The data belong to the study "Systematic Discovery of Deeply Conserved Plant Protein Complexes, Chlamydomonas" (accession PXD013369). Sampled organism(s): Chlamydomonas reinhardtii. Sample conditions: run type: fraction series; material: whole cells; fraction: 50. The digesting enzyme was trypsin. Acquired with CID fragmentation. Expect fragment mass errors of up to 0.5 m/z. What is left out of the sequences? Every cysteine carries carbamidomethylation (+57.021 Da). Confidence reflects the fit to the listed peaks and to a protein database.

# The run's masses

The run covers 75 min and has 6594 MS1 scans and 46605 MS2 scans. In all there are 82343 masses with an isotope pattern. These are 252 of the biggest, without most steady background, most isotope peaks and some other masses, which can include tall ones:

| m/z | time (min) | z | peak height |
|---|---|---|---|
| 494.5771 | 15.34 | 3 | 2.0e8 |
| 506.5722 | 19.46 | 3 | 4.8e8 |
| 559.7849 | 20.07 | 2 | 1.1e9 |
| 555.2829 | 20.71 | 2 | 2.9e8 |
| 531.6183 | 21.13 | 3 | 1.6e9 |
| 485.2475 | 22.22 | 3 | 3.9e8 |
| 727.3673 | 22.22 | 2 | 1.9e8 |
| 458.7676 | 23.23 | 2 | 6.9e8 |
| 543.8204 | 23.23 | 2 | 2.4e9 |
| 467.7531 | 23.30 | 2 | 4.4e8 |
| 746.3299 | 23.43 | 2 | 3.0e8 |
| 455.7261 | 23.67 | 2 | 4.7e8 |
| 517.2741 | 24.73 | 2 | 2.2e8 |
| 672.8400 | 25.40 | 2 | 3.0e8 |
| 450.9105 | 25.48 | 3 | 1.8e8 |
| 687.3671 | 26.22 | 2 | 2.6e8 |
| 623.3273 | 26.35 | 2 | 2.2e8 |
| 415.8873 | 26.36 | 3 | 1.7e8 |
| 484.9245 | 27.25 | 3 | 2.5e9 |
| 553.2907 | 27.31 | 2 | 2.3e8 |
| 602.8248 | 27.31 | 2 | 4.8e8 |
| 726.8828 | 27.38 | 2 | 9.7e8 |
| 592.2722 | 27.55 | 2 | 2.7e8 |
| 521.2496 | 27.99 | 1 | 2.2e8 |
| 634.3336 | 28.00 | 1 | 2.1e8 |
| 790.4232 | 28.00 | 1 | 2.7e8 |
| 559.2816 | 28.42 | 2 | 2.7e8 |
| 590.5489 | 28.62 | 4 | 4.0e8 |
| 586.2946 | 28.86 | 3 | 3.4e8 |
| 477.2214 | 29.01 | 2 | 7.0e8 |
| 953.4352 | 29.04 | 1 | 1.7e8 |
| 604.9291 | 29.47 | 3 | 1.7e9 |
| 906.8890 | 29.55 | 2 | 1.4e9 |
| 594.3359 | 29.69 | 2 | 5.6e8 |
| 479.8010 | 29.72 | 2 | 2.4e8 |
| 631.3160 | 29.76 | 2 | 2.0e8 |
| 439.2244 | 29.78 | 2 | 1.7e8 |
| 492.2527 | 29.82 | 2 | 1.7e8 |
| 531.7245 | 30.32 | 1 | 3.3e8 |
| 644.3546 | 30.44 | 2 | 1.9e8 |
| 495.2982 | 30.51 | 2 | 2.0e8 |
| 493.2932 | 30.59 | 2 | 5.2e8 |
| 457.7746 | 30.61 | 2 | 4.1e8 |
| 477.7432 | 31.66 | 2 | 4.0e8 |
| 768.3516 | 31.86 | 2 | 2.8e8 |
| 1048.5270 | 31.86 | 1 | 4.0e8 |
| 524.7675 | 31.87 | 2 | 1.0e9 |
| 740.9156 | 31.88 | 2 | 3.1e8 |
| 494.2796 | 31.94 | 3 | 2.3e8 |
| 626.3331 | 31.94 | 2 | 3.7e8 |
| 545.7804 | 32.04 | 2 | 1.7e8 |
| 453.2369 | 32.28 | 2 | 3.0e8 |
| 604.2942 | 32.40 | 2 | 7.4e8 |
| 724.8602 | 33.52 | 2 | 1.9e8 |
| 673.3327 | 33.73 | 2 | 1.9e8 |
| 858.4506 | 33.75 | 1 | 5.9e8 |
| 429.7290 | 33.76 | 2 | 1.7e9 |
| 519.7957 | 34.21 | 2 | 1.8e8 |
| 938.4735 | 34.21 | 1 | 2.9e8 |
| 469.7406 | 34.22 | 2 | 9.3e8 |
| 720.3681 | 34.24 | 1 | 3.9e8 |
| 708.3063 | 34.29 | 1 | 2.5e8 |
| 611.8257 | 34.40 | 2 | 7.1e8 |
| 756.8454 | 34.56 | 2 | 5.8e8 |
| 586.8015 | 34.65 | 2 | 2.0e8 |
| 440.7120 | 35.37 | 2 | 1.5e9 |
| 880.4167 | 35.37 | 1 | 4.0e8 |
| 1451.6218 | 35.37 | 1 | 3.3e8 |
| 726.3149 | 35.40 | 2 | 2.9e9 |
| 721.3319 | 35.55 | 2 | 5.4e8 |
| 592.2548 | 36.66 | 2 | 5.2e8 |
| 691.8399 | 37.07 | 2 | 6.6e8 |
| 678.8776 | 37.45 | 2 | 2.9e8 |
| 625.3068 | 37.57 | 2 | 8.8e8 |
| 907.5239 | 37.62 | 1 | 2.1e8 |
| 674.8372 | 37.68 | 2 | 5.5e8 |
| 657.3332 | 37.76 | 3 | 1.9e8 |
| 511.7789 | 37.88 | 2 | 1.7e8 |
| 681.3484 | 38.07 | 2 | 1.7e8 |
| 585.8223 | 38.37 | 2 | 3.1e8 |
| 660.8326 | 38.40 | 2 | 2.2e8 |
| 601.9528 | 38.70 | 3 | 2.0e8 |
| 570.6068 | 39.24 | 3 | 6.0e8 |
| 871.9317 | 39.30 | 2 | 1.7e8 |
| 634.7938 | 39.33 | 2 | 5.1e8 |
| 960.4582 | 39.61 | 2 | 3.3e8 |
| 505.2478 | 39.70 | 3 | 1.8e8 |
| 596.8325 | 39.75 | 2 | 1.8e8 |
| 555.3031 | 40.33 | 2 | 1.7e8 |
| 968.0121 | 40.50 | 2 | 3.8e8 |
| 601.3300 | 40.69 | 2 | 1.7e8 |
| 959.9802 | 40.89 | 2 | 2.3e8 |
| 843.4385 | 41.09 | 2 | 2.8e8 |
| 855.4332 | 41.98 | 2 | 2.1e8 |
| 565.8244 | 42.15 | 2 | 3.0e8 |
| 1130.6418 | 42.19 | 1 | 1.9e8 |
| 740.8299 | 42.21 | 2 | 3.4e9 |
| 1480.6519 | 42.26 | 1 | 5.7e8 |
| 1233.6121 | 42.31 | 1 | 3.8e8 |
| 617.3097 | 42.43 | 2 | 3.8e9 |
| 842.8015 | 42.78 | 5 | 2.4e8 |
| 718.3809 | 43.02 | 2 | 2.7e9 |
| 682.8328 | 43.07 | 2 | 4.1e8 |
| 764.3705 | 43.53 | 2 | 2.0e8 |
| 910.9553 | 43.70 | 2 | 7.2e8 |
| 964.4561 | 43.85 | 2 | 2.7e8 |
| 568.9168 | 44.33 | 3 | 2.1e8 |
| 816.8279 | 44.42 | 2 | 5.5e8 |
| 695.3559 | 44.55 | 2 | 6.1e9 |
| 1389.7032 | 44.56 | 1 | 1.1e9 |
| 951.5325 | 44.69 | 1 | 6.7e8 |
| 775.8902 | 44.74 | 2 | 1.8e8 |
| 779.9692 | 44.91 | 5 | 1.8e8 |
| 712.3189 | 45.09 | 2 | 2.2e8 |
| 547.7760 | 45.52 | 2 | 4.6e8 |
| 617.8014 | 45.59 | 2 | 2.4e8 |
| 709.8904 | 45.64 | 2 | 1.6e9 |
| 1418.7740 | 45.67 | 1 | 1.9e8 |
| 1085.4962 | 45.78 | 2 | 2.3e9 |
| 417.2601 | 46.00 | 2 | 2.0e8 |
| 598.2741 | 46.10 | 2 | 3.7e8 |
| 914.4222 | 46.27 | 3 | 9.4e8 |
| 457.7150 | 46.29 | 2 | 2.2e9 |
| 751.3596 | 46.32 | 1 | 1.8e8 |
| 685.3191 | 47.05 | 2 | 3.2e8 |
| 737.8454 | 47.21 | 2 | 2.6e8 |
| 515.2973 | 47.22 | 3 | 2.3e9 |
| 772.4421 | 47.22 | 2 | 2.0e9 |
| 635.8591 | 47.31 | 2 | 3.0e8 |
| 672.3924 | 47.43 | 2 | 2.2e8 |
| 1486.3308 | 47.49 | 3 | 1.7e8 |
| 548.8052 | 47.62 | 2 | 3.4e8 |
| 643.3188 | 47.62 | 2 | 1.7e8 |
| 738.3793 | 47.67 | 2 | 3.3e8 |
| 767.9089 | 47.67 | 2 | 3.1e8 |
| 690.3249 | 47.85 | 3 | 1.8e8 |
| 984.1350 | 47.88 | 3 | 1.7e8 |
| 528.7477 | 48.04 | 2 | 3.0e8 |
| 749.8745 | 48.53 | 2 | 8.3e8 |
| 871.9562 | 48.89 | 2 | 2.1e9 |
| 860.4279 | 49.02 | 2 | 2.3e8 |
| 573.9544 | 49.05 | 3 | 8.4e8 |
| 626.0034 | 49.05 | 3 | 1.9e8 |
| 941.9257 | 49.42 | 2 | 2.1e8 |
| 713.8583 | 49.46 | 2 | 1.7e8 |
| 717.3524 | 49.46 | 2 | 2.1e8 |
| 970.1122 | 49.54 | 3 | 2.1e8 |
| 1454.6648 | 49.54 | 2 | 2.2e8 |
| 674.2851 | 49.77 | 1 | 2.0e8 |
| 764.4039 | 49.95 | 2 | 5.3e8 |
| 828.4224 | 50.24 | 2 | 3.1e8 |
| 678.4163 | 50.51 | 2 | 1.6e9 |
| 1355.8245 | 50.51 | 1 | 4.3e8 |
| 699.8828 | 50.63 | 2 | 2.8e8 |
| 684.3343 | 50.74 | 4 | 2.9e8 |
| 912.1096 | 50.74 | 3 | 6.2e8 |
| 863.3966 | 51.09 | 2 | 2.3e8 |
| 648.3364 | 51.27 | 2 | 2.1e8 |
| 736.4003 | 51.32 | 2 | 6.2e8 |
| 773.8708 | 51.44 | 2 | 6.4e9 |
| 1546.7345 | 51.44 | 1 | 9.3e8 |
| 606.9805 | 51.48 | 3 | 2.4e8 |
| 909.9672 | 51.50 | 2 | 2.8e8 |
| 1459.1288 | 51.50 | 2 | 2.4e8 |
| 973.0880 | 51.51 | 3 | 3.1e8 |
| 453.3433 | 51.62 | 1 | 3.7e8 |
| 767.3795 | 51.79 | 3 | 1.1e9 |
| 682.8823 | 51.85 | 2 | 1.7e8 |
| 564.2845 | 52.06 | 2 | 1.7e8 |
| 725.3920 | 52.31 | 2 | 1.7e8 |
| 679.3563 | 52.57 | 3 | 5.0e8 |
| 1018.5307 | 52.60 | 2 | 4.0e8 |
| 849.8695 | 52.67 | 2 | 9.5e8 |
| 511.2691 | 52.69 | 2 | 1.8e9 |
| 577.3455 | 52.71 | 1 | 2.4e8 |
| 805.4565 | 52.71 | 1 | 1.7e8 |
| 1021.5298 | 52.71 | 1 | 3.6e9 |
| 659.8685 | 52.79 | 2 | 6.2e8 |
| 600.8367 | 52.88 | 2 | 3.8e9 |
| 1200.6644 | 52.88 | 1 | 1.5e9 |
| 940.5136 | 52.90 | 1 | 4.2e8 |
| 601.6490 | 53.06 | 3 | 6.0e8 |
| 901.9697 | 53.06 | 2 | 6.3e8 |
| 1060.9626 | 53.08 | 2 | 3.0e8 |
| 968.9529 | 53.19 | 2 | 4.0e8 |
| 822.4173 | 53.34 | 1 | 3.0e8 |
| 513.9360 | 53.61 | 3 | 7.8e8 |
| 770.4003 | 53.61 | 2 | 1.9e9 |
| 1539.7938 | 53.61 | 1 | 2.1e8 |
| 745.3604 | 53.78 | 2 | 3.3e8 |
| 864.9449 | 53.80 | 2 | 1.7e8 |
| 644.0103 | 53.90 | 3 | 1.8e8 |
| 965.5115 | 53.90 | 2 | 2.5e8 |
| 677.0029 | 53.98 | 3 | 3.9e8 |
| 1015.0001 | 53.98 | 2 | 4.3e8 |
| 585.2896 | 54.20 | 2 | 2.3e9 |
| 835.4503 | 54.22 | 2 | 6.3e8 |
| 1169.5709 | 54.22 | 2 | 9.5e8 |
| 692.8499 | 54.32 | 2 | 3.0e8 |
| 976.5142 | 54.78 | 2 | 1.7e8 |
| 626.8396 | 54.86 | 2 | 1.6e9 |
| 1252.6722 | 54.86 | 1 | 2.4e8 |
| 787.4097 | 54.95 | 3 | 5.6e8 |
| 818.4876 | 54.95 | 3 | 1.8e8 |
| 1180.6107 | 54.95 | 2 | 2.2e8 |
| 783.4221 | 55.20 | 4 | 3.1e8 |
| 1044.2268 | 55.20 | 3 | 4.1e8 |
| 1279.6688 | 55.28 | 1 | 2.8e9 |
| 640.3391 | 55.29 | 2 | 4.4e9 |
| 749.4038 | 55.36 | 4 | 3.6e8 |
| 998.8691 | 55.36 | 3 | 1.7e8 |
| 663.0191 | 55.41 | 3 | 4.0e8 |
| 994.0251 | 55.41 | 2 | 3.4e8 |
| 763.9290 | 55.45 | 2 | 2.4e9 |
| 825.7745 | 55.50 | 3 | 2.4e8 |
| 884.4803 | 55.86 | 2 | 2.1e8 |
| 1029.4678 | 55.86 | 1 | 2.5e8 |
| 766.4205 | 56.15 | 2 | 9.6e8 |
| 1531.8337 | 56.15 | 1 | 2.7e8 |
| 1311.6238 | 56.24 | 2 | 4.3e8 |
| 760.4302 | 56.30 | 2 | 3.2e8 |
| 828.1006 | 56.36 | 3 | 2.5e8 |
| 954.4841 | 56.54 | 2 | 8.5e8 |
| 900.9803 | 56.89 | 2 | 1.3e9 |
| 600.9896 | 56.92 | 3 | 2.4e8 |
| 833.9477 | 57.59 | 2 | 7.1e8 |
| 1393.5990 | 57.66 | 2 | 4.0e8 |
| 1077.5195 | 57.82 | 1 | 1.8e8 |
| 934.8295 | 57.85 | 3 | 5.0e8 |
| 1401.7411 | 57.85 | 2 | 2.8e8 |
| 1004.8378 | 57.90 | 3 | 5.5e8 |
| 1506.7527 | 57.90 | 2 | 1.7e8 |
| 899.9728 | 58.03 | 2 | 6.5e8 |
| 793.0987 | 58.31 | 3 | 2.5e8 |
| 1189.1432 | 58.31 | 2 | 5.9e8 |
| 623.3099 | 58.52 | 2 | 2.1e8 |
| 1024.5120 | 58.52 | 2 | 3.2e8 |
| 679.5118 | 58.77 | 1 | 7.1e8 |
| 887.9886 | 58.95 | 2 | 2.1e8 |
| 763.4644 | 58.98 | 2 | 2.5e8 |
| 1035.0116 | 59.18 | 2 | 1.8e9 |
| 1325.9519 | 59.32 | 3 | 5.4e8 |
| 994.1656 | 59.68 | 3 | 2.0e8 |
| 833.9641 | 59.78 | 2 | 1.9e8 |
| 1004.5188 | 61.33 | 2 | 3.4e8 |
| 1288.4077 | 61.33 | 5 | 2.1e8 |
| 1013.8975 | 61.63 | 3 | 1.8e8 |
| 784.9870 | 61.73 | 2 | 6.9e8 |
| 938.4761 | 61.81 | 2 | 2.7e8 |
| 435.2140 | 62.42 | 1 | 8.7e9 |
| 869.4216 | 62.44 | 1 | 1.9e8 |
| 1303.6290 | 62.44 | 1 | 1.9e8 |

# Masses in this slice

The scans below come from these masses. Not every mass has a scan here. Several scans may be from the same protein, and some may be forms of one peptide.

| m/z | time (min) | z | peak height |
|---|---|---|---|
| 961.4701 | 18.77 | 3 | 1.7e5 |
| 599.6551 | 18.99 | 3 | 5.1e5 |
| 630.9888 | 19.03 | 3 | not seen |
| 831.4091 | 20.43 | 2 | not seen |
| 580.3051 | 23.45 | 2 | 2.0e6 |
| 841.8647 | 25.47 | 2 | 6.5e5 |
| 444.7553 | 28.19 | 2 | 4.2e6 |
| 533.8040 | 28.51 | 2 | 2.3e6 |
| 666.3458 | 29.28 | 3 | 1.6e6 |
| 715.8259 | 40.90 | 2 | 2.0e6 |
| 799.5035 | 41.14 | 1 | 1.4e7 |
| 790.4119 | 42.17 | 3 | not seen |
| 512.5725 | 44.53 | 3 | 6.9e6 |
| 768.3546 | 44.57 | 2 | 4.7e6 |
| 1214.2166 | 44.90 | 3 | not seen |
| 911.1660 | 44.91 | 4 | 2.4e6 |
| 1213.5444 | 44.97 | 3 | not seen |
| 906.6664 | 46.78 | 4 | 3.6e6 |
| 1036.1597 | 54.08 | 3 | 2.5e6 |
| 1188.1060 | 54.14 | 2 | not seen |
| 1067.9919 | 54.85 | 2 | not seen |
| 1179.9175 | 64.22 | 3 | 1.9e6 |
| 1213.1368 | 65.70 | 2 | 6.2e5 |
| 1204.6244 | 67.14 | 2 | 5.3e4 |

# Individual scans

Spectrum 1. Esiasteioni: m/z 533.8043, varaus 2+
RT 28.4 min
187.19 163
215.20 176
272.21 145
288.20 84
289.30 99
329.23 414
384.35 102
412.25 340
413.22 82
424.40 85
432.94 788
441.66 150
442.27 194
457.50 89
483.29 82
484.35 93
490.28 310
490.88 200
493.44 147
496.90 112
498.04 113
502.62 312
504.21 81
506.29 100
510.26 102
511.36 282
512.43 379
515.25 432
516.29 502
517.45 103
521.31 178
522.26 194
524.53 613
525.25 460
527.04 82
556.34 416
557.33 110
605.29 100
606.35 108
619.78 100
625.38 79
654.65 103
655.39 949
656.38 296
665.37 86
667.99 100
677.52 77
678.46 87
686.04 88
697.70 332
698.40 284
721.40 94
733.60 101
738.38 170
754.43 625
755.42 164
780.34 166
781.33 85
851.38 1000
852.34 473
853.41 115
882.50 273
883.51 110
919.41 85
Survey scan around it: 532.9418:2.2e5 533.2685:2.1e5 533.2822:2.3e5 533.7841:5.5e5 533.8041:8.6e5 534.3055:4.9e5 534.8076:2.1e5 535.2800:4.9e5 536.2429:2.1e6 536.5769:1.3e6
Ions assigned:
272.21  y2
329.23  y3
442.27  y4
556.34  y5
655.39  y6
754.43  y7
882.50  y8
490.28  y9++
412.25  b4
511.36  b5
625.38  b6
738.38  b7
721.40  b7-NH3
524.53  prec-H2O++
413.22  b4 isotope
557.33  y5 isotope
656.38  y6 isotope
755.42  y7 isotope
883.51  y8 isotope
Top candidate: SPQVVNLGPR (99%)

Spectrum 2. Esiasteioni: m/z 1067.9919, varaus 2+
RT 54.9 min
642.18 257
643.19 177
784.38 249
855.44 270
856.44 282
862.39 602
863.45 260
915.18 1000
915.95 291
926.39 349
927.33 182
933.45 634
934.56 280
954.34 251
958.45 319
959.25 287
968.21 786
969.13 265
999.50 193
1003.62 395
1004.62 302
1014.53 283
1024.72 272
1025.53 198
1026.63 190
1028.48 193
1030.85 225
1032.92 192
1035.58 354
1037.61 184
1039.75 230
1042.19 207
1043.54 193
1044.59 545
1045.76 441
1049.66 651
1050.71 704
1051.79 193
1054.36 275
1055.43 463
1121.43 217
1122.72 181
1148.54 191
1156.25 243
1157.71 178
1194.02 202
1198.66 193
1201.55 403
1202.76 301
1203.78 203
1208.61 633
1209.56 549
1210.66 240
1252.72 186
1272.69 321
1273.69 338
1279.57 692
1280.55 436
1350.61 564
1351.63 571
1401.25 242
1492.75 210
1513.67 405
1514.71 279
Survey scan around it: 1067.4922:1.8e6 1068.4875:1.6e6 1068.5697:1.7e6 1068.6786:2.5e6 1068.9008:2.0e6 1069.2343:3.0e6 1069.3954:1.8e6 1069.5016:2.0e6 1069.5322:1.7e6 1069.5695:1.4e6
Ions assigned:
642.18  y6
862.39  y8
933.45  y9
1208.61  y11
1279.57  y12
1350.61  y13
1513.67  y14
915.18  y17++
958.45  y18++
784.38  b7
855.44  b8
926.39  b9
1201.55  b11
1272.69  b12
1492.75  b14
863.45  y8 isotope
927.33  b9 isotope
934.56  y9 isotope
1209.56  y11 isotope
1280.55  y12 isotope
1351.63  y13 isotope
1514.71  y14 isotope
Top candidate: FASPFAYAAFQAGYAYM(ox)GGK isolated at M+1 (90%)

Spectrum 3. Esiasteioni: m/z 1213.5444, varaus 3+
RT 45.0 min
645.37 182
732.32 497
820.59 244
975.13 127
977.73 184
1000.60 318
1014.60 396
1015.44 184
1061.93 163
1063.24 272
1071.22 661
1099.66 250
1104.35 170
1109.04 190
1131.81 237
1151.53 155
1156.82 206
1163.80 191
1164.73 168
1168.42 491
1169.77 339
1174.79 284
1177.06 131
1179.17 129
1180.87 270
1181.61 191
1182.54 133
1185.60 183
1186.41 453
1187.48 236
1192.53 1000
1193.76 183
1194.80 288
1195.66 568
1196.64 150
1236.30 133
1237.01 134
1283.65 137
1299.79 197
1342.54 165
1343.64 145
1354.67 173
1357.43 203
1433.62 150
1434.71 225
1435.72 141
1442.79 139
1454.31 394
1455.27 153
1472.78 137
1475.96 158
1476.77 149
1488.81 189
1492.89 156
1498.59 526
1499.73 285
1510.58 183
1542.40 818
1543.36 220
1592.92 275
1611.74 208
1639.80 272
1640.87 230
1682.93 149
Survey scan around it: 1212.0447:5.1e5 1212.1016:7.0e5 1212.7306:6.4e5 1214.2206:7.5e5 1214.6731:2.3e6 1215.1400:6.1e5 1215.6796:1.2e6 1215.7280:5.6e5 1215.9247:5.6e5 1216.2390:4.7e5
Ions assigned:
645.37  y6
732.32  y7
1168.42  y11
1283.65  y12
1354.67  y13
1498.59  y15
1000.60  y19++
1542.40  y28++
1592.92  y29++
1639.80  b14
820.59  b14++
1014.60  b17++
1071.22  b18++
1099.66  b19++
1236.30  b22++
1454.31  b26++
1195.66  y22-H2O++
1169.77  b21-H2O++
1488.81  b27-H2O++
1611.74  y16 or a14
1499.73  y15 isotope
1640.87  b14 isotope
Top candidate: VAFHTPQQQHGFNFPYQIGSADSM(ox)SDSPSSAQR (90%)

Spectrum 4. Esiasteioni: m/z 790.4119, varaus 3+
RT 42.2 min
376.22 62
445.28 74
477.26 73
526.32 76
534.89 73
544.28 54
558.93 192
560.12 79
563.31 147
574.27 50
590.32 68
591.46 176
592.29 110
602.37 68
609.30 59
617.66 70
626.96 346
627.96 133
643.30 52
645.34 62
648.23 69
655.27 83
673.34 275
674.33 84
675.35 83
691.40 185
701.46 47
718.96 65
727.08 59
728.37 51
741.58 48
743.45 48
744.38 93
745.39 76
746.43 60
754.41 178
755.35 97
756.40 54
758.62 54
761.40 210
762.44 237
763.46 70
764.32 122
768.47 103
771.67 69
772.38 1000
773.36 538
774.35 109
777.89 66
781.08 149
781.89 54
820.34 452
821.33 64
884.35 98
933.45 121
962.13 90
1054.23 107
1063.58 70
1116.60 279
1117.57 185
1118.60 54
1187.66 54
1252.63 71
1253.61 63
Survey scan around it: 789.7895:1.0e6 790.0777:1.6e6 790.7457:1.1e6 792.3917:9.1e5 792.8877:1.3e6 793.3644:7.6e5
Ions assigned:
602.37  y6
701.46  y7
1116.60  y12
558.93  y12++
1187.66  y13
744.38  y16++
534.89  b12++
591.46  b13++
1252.63  b14
626.96  b14++
718.96  b16++
762.44  b17++
884.35  b20++
962.13  b22++
1054.23  b24++
1117.57  y12 isotope
1253.61  b14 isotope
Top candidate: RADSPAAGGVDALAPSSGSVGVAISR isolated at M+1 (90%)

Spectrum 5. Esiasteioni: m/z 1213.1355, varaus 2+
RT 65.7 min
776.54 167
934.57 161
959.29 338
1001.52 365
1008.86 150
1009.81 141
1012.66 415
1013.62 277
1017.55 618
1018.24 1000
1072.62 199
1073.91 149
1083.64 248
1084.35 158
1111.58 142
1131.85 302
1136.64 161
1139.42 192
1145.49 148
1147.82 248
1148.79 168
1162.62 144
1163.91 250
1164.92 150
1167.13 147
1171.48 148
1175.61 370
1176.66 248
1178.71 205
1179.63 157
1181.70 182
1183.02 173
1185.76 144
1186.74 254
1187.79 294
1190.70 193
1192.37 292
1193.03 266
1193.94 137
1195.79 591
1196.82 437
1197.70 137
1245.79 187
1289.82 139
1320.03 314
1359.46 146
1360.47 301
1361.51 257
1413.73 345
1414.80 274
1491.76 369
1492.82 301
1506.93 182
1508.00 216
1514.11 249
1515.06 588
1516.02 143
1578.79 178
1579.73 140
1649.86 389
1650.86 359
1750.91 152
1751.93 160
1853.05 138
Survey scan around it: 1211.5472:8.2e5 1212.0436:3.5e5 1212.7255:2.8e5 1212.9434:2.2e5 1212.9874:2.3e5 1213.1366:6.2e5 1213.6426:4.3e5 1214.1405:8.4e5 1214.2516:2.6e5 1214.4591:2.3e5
Ions assigned:
776.54  y7
934.57  y9
1136.64  y11
1413.73  y13
1012.66  b10
1175.61  b11
1289.82  b12
1491.76  b14
1578.79  b15
1649.86  b16
1750.91  b17
1013.62  b10 isotope
1176.66  b11 isotope
1414.80  y13 isotope
1492.82  b14 isotope
1579.73  b15 isotope
1650.86  b16 isotope
Top candidate: QFVPLAGSLVYNAMSATTTVLEL (90%)

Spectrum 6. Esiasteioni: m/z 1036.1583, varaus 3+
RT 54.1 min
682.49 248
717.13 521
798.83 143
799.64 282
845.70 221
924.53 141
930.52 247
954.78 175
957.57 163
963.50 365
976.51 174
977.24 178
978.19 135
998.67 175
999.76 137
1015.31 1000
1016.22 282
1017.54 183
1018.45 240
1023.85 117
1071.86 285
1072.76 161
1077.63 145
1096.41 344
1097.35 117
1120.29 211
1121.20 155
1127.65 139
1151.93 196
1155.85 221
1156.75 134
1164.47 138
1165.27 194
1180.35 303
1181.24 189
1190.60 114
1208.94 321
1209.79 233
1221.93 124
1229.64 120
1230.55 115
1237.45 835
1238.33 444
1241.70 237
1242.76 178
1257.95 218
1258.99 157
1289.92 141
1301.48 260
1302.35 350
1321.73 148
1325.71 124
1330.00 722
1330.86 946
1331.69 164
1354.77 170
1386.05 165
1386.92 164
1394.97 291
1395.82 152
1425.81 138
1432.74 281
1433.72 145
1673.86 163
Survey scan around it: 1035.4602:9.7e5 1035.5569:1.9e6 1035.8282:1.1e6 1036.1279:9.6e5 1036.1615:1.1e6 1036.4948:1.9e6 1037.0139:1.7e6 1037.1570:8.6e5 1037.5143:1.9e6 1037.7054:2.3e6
Ions assigned:
1432.74  y12
717.13  y12++
845.70  y15++
1015.31  y18++
1071.86  y19++
1151.93  y20++
1180.35  y21++
1208.94  y22++
1237.45  y23++
1301.48  y24++
1330.00  y25++
1394.97  y26++
963.50  y27+++
1673.86  b17
1077.63  b21++ or b11
1433.72  y12 isotope
Top candidate: AFVEGEGGGCLPLEGSIPDMHATTDLYLR isolated at M+1 (90%)

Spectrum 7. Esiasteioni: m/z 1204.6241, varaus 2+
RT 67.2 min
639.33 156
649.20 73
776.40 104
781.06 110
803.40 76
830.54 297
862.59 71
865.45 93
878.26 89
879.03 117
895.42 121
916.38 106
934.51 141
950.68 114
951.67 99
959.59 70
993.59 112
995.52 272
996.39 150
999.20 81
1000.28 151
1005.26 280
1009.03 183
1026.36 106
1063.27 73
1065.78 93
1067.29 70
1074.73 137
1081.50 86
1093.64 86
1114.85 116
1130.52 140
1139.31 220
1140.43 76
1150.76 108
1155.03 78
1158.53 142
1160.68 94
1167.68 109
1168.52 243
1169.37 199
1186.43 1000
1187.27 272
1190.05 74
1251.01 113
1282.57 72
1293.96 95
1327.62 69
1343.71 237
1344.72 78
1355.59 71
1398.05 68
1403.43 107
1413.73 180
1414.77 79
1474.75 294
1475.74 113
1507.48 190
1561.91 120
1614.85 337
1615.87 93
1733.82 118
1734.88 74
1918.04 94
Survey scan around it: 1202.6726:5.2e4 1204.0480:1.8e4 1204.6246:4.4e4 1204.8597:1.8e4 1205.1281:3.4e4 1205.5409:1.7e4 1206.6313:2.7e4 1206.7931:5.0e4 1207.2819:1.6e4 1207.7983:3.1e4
Compared with scan 5, this peptide measures about 17.02 Da lighter. Recurring here: that scan's y7, y9 and y13. Shifted by that mass: scan 5's b10 to 995.52, b11 to 1158.53, b14 to 1474.75, b15 to 1561.91, b17 to 1733.82.
Ions assigned:
776.40  y7
934.51  y9
1413.73  y13
639.33  b6
995.52  b10
1158.53  b11
1343.71  b13
1474.75  b14
1561.91  b15
1733.82  b17
1614.85  b16-H2O
1918.04  b19-H2O
996.39  b10 isotope
1344.72  b13 isotope
1414.77  y13 isotope
1475.74  b14 isotope
1615.87  b16-H2O isotope
1734.88  b17 isotope
Top candidate: (pyro)-QFVPLAGSLVYNAMSATTTVLEL (90%)

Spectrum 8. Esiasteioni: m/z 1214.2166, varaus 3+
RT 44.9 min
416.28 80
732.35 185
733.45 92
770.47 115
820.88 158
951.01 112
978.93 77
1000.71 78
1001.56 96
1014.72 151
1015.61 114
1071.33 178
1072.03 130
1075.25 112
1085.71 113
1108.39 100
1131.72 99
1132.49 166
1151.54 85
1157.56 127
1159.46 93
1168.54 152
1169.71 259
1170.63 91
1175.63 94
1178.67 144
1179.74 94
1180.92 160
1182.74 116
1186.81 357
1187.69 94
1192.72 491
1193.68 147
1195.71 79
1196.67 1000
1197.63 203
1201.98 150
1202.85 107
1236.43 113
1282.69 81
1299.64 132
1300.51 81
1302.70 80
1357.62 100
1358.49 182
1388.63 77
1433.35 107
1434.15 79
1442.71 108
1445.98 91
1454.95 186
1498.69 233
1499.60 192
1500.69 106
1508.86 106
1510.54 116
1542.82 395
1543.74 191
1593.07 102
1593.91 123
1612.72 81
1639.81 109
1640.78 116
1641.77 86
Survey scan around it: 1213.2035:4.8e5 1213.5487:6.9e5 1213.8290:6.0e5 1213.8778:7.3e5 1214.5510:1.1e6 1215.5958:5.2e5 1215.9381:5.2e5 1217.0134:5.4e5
Ions assigned:
732.35  y7
1168.54  y11
1498.69  y15
1000.71  y19++
1131.72  y21++
1542.82  y28++
1108.39  y30+++
820.88  b14++
951.01  b16++
1454.95  b26++
1151.54  y11-NH3 or y31-H2O+++
1157.56  b10-NH3 or y31+++
733.45  y7 isotope
1499.60  y15 isotope
Top candidate: VAFHTPQQQHGFN(deam)FPYQIGSADSM(ox)SDSPSSAQR isolated at M+1 (35%) or VAFHTPQQQ(deam)HGFNFPYQIGSADSM(ox)SDSPSSAQR isolated at M+1 (20%) or VAFHTPQQ(deam)QHGFNFPYQIGSADSM(ox)SDSPSSAQR isolated at M+1 (15%) or VAFHTPQ(deam)QQHGFNFPYQIGSADSM(ox)SDSPSSAQR isolated at M+1 (15%)

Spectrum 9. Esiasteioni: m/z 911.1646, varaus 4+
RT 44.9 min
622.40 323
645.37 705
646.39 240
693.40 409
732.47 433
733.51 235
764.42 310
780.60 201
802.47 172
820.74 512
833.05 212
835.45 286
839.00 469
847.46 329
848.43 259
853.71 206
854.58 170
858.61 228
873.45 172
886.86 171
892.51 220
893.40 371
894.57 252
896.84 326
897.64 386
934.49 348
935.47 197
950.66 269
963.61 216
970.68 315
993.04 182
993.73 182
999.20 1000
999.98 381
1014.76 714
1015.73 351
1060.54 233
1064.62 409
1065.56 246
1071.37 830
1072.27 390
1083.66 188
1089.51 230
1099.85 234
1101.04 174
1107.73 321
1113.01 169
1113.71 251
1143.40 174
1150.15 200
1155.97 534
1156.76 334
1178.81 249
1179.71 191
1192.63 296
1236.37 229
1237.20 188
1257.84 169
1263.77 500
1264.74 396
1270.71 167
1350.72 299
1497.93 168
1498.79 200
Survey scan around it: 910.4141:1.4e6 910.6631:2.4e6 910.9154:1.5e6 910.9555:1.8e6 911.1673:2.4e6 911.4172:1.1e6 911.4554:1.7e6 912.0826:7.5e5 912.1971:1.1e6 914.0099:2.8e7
Ions assigned:
645.37  y6
732.47  y7
847.46  y8
934.49  y9
1498.79  y15
1071.37  b18++
1155.97  b32+++
892.51  b8-NH3
1350.72  a12
646.39  y6 isotope
733.51  y7 isotope
935.47  y9 isotope
Top candidate: VAFHTPQQQHGFN(deam)FPYQIGSADSM(ox)SDSPSSAQR isolated at M+2 (35%) or VAFHTPQQQHGFNFPYQIGSADSM(ox)SDSPSSAQR isolated at M+3 (20%) or VAFHTPQ(deam)QQHGFNFPYQIGSADSM(ox)SDSPSSAQR isolated at M+2 (10%) or VAFHTPQQQ(deam)HGFNFPYQIGSADSM(ox)SDSPSSAQR isolated at M+2 (10%)
Deamidation and a 13C precursor both add about 1 Da.

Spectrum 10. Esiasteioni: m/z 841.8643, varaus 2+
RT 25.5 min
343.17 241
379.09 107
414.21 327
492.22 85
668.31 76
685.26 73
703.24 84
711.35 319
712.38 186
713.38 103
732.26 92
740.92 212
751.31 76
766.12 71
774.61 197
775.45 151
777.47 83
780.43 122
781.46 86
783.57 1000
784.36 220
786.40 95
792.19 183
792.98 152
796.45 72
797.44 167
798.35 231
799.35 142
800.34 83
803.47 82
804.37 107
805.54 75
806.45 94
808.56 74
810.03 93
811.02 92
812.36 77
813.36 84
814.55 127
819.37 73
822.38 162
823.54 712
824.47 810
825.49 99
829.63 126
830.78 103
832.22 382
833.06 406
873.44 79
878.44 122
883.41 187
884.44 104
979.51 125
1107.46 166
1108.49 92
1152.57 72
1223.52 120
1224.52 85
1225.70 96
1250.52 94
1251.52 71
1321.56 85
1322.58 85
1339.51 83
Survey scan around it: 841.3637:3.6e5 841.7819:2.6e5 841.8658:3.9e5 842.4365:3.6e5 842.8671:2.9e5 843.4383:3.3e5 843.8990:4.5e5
Ions assigned: no ion series assigned
Top candidate: unknown

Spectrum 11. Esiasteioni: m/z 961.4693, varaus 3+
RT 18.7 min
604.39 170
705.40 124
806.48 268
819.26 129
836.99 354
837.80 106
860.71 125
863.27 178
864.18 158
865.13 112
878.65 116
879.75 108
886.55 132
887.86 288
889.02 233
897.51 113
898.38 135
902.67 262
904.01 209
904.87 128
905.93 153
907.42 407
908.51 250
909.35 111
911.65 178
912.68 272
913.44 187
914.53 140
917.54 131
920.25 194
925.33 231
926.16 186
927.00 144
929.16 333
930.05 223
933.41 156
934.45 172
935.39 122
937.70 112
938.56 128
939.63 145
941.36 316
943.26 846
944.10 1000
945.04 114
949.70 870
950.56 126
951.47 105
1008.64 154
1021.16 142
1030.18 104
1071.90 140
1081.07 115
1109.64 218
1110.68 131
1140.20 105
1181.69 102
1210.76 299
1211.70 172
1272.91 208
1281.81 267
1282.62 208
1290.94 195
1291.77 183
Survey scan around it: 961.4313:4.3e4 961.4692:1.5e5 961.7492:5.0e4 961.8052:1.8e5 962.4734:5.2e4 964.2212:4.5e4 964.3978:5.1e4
Ions assigned:
604.39  y6
705.40  y7
806.48  y8
907.42  y9
1008.64  y10
1109.64  y11
1210.76  y12
1281.81  y13
939.63  b10
836.99  b18++
1140.20  b24++
1290.94  b27++
929.16  b20-H2O++
908.51  y9 isotope
1110.68  y11 isotope
1211.70  y12 isotope
1282.62  y13 isotope
Top candidate: AAPGHTTTTTTTTSTGNATTTTTTTTVGAR (90%)

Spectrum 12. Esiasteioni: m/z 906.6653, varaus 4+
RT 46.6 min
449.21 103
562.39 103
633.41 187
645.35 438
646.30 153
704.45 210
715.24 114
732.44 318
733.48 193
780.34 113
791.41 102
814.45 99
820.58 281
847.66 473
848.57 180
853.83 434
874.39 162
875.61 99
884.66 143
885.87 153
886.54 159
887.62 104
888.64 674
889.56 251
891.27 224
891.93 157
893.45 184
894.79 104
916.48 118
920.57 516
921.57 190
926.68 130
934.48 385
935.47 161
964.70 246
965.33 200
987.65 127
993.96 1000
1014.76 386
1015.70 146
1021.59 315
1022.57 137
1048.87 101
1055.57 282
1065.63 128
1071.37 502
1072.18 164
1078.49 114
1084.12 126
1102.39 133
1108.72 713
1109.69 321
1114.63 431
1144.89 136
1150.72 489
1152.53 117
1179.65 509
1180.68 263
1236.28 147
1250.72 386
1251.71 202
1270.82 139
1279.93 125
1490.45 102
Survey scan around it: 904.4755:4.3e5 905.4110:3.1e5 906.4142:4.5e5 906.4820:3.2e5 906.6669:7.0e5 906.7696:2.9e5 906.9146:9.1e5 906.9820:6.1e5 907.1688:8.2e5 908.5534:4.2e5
Ions assigned:
645.35  y6
732.44  y7
847.66  y8
934.48  y9
1065.63  y10
1152.53  y11
820.58  b14++
1014.76  b17++
1071.37  b18++
1236.28  b22++
1279.93  b23++
964.70  b26+++
1084.12  b30+++
916.48  y9-H2O
1270.82  b23-H2O++
646.30  y6 isotope
733.48  y7 isotope
848.57  y8 isotope
935.47  y9 isotope
Top candidate: VAFHTPQQQHGFNFPYQIGSADSMSDSPSSAQR isolated at M+1 (75%) or VAFHTPQQQHGFN(deam)FPYQIGSADSMSDSPSSAQR (5%)
Deamidation and a 13C precursor both add about 1 Da.

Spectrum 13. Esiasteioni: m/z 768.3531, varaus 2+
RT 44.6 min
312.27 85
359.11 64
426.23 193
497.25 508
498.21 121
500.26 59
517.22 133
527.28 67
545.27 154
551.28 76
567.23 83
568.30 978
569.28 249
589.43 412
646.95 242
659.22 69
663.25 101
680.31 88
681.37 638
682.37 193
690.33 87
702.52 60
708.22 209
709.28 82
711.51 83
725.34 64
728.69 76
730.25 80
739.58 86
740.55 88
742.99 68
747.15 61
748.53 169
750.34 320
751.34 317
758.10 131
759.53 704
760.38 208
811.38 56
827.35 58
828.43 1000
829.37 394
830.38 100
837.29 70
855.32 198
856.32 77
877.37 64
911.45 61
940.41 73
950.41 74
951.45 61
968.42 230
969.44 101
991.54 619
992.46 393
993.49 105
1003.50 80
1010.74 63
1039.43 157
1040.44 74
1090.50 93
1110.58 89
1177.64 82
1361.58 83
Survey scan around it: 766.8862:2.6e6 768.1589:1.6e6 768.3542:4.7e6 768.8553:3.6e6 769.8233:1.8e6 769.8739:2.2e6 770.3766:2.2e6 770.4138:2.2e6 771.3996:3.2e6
Ions assigned:
312.27  y2
426.23  y3
497.25  y4
568.30  y5
681.37  y6
828.43  y7
991.54  y8
1177.64  y9
589.43  y9++
646.95  y10++
711.51  y11++
359.11  b4
545.27  b5
708.22  b6
855.32  b7
968.42  b8
1039.43  b9
1110.58  b10
1361.58  b12
551.28  y5-NH3
811.38  y7-NH3
527.28  b5-H2O
690.33  b6-H2O
837.29  b7-H2O
950.41  b8-H2O
517.22  a5
827.35  a7
940.41  a8
759.53  prec-H2O++
498.21  y4 isotope
569.28  y5 isotope
682.37  y6 isotope
709.28  b6 isotope
829.37  y7 isotope
856.32  b7 isotope
969.44  b8 isotope
992.46  y8 isotope
1040.44  b9 isotope
Top candidate: GGEDWYFIAANHR (99%)

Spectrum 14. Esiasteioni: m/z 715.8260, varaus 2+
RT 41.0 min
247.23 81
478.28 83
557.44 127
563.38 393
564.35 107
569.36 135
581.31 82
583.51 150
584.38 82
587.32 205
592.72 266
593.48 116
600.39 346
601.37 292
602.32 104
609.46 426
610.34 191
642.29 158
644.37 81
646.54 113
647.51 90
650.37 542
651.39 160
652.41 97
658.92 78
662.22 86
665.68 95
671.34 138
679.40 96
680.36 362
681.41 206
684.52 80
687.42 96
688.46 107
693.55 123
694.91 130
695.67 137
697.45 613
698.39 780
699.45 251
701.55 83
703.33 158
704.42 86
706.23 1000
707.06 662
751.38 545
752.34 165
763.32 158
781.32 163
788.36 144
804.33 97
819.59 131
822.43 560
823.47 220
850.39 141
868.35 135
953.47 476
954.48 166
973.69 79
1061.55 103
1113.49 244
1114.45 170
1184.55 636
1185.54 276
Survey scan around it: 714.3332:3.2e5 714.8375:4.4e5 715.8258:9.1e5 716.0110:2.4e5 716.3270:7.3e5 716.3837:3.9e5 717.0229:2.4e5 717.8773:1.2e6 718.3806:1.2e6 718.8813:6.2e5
Ions assigned:
563.38  y5
650.37  y6
751.38  y7
822.43  y8
953.47  y9
1113.49  y10
557.44  y10++
1184.55  y11
642.29  y12++
247.23  b2
478.28  b4
609.46  b5
680.36  b6
781.32  b7
868.35  b8
662.22  b6-H2O
763.32  b7-H2O
850.39  b8-H2O
581.31  a5
564.35  y5 isotope
610.34  b5 isotope
651.39  y6 isotope
681.41  b6 isotope
752.34  y7 isotope
823.47  y8 isotope
954.48  y9 isotope
1114.45  y10 isotope
1185.54  y11 isotope
Top candidate: FVACMATSPDGFK (99%)

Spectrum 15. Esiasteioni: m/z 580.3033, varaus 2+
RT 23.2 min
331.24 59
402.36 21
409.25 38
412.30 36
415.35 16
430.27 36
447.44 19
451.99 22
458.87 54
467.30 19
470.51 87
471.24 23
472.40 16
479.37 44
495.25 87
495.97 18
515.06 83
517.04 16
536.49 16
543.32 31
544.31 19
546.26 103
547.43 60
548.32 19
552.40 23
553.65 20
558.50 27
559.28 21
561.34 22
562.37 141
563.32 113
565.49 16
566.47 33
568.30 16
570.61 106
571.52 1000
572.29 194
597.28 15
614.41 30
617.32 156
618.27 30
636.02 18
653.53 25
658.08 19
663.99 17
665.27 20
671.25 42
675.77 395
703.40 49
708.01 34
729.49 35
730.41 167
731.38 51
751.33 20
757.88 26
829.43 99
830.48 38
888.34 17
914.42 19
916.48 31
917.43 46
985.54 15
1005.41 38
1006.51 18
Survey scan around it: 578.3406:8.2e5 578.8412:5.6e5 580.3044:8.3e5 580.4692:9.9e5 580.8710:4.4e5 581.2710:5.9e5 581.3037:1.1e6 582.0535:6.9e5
Ions assigned:
409.25  y3
546.26  y4
617.32  y5
730.41  y6
829.43  y7
479.37  y8++
515.06  y9++
331.24  b3
430.27  b4
543.32  b5
614.41  b6
985.54  b9
412.30  b4-H2O
571.52  prec-H2O++
618.27  y5 isotope
731.38  y6 isotope
830.48  y7 isotope
Top candidate: MAQVLAHYAR (99%)

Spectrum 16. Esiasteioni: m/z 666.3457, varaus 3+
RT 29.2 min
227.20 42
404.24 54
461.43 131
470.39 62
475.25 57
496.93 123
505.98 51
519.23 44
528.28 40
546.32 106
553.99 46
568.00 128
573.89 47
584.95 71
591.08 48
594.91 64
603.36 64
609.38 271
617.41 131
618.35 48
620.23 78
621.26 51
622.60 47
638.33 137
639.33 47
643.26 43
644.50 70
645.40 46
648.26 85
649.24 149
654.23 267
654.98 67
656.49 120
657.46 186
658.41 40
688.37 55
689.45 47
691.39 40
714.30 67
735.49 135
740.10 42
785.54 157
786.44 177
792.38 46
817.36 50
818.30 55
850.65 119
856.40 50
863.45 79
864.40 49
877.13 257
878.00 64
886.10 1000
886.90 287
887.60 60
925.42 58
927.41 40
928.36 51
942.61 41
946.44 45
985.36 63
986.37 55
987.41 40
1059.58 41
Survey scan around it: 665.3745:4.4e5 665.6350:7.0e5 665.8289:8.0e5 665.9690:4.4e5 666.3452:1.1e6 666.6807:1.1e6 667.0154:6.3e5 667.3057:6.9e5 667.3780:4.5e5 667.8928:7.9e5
Ions assigned:
519.23  y4
620.23  y5
691.39  y6
792.38  y7
863.45  y8
735.49  y15++
850.65  y17++
886.10  y18++
942.61  y19++
227.20  b2
528.28  b5
656.49  b7
568.00  b12++
654.23  b14++
740.10  b16++
638.33  b7-H2O
639.33  b7-H2O isotope
864.40  y8 isotope
Top candidate: IIAETGAGQHGVATATICAR (99%)

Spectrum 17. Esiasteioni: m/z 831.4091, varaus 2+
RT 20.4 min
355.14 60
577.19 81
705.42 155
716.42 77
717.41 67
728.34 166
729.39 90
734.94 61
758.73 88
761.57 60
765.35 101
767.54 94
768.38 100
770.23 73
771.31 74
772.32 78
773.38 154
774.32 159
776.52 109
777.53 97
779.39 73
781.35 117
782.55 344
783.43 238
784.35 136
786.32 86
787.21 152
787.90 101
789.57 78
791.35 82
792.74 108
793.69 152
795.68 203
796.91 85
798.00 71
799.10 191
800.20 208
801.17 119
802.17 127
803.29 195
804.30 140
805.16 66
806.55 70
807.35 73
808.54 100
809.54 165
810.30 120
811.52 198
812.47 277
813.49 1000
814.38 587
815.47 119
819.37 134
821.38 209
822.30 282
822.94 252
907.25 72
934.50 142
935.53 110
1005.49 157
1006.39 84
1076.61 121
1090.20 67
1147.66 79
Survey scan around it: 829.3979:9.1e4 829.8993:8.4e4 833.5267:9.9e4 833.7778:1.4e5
Ions assigned:
577.19  y7
705.42  y9
776.52  y10
934.50  y12
1005.49  y13
1076.61  y14
1147.66  y15
728.34  b9
811.52  b10-H2O
822.30  prec-H2O++
729.39  b9 isotope
1006.39  y13 isotope
Top candidate: LDSAGAAAATGAGAGGASASK (90%)

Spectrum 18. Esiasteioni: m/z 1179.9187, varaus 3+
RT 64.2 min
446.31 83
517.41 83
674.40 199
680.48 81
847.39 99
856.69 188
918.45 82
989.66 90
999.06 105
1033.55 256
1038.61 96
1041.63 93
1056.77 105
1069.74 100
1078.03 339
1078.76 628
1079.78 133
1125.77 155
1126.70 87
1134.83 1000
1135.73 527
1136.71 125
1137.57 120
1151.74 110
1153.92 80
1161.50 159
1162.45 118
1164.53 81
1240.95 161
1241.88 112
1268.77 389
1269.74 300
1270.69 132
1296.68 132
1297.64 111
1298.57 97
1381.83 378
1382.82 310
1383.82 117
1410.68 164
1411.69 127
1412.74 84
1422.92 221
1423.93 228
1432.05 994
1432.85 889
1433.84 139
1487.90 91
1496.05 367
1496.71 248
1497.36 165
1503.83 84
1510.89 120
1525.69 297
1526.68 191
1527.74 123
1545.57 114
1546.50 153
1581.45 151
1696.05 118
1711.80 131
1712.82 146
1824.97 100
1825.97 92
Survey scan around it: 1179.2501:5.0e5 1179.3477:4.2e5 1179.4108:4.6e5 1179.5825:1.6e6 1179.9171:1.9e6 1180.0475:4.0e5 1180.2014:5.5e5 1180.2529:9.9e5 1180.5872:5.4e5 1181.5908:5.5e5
Ions assigned:
446.31  y4
517.41  y5
989.66  y9
1296.68  y11
1078.76  y19++
1134.83  y20++
1432.05  y26++
1496.05  y27++
1581.45  y29++
674.40  b6
1056.77  b10
1268.77  b12
1381.83  b13
1711.80  b17
856.69  b17++
1824.97  b18
1510.89  b27++
1546.50  b28++
1069.74  y19-H2O++
1038.61  b10-H2O
1151.74  b11-H2O
1269.74  b12 isotope
1382.82  b13 isotope
Top candidate: FEVAVQPGDLLVLGTDGLWDN(deam)CFDEEVASVLK isolated at M+1 (85%) or FEVAVQPGDLLVLGTDGLWDNCFDEEVASVLK isolated at M+2 (5%)
Deamidation and a 13C precursor both add about 1 Da.

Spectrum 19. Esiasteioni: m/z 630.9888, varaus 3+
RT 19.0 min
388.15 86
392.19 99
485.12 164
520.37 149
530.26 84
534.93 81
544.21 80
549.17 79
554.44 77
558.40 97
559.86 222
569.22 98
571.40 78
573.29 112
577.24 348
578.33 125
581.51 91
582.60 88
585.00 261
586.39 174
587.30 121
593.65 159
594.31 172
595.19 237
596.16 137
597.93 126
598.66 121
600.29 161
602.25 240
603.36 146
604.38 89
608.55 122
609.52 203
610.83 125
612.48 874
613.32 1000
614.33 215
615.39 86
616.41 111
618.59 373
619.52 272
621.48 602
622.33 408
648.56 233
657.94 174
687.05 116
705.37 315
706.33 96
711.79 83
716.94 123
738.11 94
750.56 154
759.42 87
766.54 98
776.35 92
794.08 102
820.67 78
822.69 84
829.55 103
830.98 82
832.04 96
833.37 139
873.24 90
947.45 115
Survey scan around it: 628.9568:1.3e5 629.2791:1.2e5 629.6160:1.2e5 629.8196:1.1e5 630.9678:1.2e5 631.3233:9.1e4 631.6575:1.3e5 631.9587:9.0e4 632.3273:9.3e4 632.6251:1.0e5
Relative to scan 17, this peptide measures about 229.14 Da heavier. The peaks in common include that scan's y7, y9 and y10.
Ions assigned:
392.19  y4
520.37  y6
577.24  y7
705.37  y9
776.35  y10
833.37  y11
616.41  b6
558.40  b13++
657.94  b16++
750.56  b19++
794.08  b20++
829.55  b21++
873.24  b22++
549.17  b13-H2O++
613.32  b15-H2O++
820.67  b21-H2O++
578.33  y7 isotope
706.33  y9 isotope
Top candidate: TKLDSAGAAAATGAGAGGASASK (99%)

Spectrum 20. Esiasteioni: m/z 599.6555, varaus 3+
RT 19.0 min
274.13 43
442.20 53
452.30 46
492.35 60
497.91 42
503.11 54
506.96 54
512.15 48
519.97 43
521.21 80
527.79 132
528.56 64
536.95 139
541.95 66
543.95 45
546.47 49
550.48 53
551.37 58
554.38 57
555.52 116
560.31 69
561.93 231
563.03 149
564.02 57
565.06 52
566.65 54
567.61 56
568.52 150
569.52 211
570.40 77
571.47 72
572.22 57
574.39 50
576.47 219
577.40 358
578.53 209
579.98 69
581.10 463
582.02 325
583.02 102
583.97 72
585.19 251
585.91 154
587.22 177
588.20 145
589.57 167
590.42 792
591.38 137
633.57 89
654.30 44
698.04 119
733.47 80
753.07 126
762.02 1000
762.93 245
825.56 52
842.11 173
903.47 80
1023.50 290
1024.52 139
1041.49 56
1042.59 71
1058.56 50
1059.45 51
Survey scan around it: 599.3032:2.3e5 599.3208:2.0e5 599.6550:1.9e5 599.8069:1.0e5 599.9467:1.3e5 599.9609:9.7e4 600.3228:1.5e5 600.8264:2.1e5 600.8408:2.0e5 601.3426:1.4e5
Ions assigned:
590.42  y6
633.57  y12++
698.04  y13++
733.47  y14++
762.02  y15++
842.11  y16++
561.93  y16+++
274.13  b2
442.20  b8++
560.31  b10++
825.56  b16++
753.07  y15-H2O++
591.38  y6 isotope
Top candidate: LCGAEVRPVHSGTATLK isolated at M+1 (99%)

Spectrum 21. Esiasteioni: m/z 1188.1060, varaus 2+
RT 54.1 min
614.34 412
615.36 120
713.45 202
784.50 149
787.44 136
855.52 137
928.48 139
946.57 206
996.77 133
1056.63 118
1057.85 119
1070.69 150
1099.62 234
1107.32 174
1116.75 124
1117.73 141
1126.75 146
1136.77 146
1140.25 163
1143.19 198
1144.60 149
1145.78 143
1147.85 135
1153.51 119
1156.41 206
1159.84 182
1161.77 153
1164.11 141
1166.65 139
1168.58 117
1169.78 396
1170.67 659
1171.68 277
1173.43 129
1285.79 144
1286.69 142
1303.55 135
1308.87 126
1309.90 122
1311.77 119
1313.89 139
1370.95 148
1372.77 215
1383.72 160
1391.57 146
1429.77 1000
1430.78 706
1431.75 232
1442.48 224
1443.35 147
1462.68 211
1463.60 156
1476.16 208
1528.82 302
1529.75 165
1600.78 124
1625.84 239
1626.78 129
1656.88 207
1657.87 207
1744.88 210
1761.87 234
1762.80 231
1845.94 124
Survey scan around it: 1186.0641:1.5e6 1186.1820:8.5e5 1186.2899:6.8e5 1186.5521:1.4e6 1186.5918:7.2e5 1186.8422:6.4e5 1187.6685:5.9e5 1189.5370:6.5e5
Ions assigned:
614.34  y6
713.45  y7
784.50  y8
855.52  y9
1099.62  y11
1285.79  y12
1372.77  y13
1429.77  y14
1528.82  y15
1656.88  y17
996.77  y20++
946.57  b10
1391.57  b14
1761.87  b18
928.48  b10-H2O
1744.88  b18-NH3
615.36  y6 isotope
1286.69  y12 isotope
1430.78  y14 isotope
1529.75  y15 isotope
1657.87  y17 isotope
1762.80  b18 isotope
Top candidate: NGLVFSTGAVGSWDEAAVGSPVVR (99%)

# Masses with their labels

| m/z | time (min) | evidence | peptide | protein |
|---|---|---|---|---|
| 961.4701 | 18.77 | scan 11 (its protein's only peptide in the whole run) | AAPGHTTTTTTTTSTGNATTTTTTTTVGAR | Uncharacterized protein (A0A2K3CV68) (rests on one peptide) |
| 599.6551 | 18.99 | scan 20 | LCGAEVRPVHSGTATLK isolated at M+1 | Tryptophan synthase (A8IFZ9) |
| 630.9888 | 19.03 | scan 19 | TKLDSAGAAAATGAGAGGASASK | Uncharacterized protein (A8JDY5) |
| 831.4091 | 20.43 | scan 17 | LDSAGAAAATGAGAGGASASK | Uncharacterized protein (A8JDY5) |
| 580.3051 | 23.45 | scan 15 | MAQVLAHYAR | Protein phosphatase (A8HY41) |
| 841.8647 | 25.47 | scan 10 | unassigned | - |
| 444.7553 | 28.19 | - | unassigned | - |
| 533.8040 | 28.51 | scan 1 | SPQVVNLGPR | Uncharacterized protein (A8HVN7) |
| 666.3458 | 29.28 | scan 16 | IIAETGAGQHGVATATICAR | Tryptophan synthase (A8IFZ9) |
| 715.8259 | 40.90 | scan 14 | FVACMATSPDGFK | Uncharacterized protein (A8HVN7) |
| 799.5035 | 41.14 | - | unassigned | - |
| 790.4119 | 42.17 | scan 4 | RADSPAAGGVDALAPSSGSVGVAISR isolated at M+1 | Uncharacterized protein (A8HVN7) |
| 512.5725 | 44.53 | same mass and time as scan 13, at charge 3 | GGEDWYFIAANHR | Protein phosphatase (A8HY41) |
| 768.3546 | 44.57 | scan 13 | GGEDWYFIAANHR | Protein phosphatase (A8HY41) |
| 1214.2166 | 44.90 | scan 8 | VAFHTPQQQHGFN(deam)FPYQIGSADSM(ox)SDSPSSAQR isolated at M+1 (only a guess) | Protein phosphatase (A8HY41), if the peptide is right |
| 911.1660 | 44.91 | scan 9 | VAFHTPQQQHGFN(deam)FPYQIGSADSM(ox)SDSPSSAQR isolated at M+2 (only a guess) | Protein phosphatase (A8HY41), if the peptide is right |
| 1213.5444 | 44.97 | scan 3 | VAFHTPQQQHGFNFPYQIGSADSM(ox)SDSPSSAQR | Protein phosphatase (A8HY41) |
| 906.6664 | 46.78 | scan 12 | VAFHTPQQQHGFNFPYQIGSADSMSDSPSSAQR isolated at M+1 (uncertain) | Protein phosphatase (A8HY41), if the peptide is right |
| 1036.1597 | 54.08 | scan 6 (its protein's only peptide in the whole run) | AFVEGEGGGCLPLEGSIPDMHATTDLYLR isolated at M+1 | NEDD8-activating enzyme E1 regulatory subunit (A0A2K3E4R9) (rests on one peptide) |
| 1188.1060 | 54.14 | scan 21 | NGLVFSTGAVGSWDEAAVGSPVVR | Uncharacterized protein (A8HVN7) |
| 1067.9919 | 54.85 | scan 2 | FASPFAYAAFQAGYAYM(ox)GGK isolated at M+1 | Protein phosphatase (A8HY41) |
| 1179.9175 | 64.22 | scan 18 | FEVAVQPGDLLVLGTDGLWDN(deam)CFDEEVASVLK isolated at M+1 | Protein phosphatase (A8HY41) |
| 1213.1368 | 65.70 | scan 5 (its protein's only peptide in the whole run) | QFVPLAGSLVYNAMSATTTVLEL | NEDD8-activating enzyme E1 regulatory subunit (A0A2K3E4R9) (rests on one peptide) |
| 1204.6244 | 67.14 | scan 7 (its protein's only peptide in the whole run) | (pyro)-QFVPLAGSLVYNAMSATTTVLEL | NEDD8-activating enzyme E1 regulatory subunit (A0A2K3E4R9) (rests on one peptide) |

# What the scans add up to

- Scans 1, 4, 14 and 21: 4 peptides of Uncharacterized protein (CHLRE_06g273050v5, A8HVN7). These scans cover residues 98-121, 139-164, 304-313 and 329-341 of its 509 residues.
- Scans 2, 3, 13, 15 and 18: 5 peptides of Protein phosphatase (CHLRE_06g256300v5, A8HY41). These scans cover residues 136-148, 244-308, 320-329 and 337-356 of its 373 residues. Scans 8, 9 and 12 may belong here too.
- Scans 5, 6 and 7: 2 peptides of NEDD8-activating enzyme E1 regulatory subunit (CHLRE_01g002350v5, A0A2K3E4R9). These scans cover residues 331-359 and 574-596 of its 596 residues.
- Scans 16 and 20: 2 peptides of Tryptophan synthase (CHLRE_03g161400v5, A8IFZ9). These scans cover residues 162-181 and 207-223 of its 448 residues.
- Scans 17 and 19: 2 peptides of Uncharacterized protein (CHLRE_05g234662v5, A8JDY5). These scans cover residues 331-353 of its 410 residues.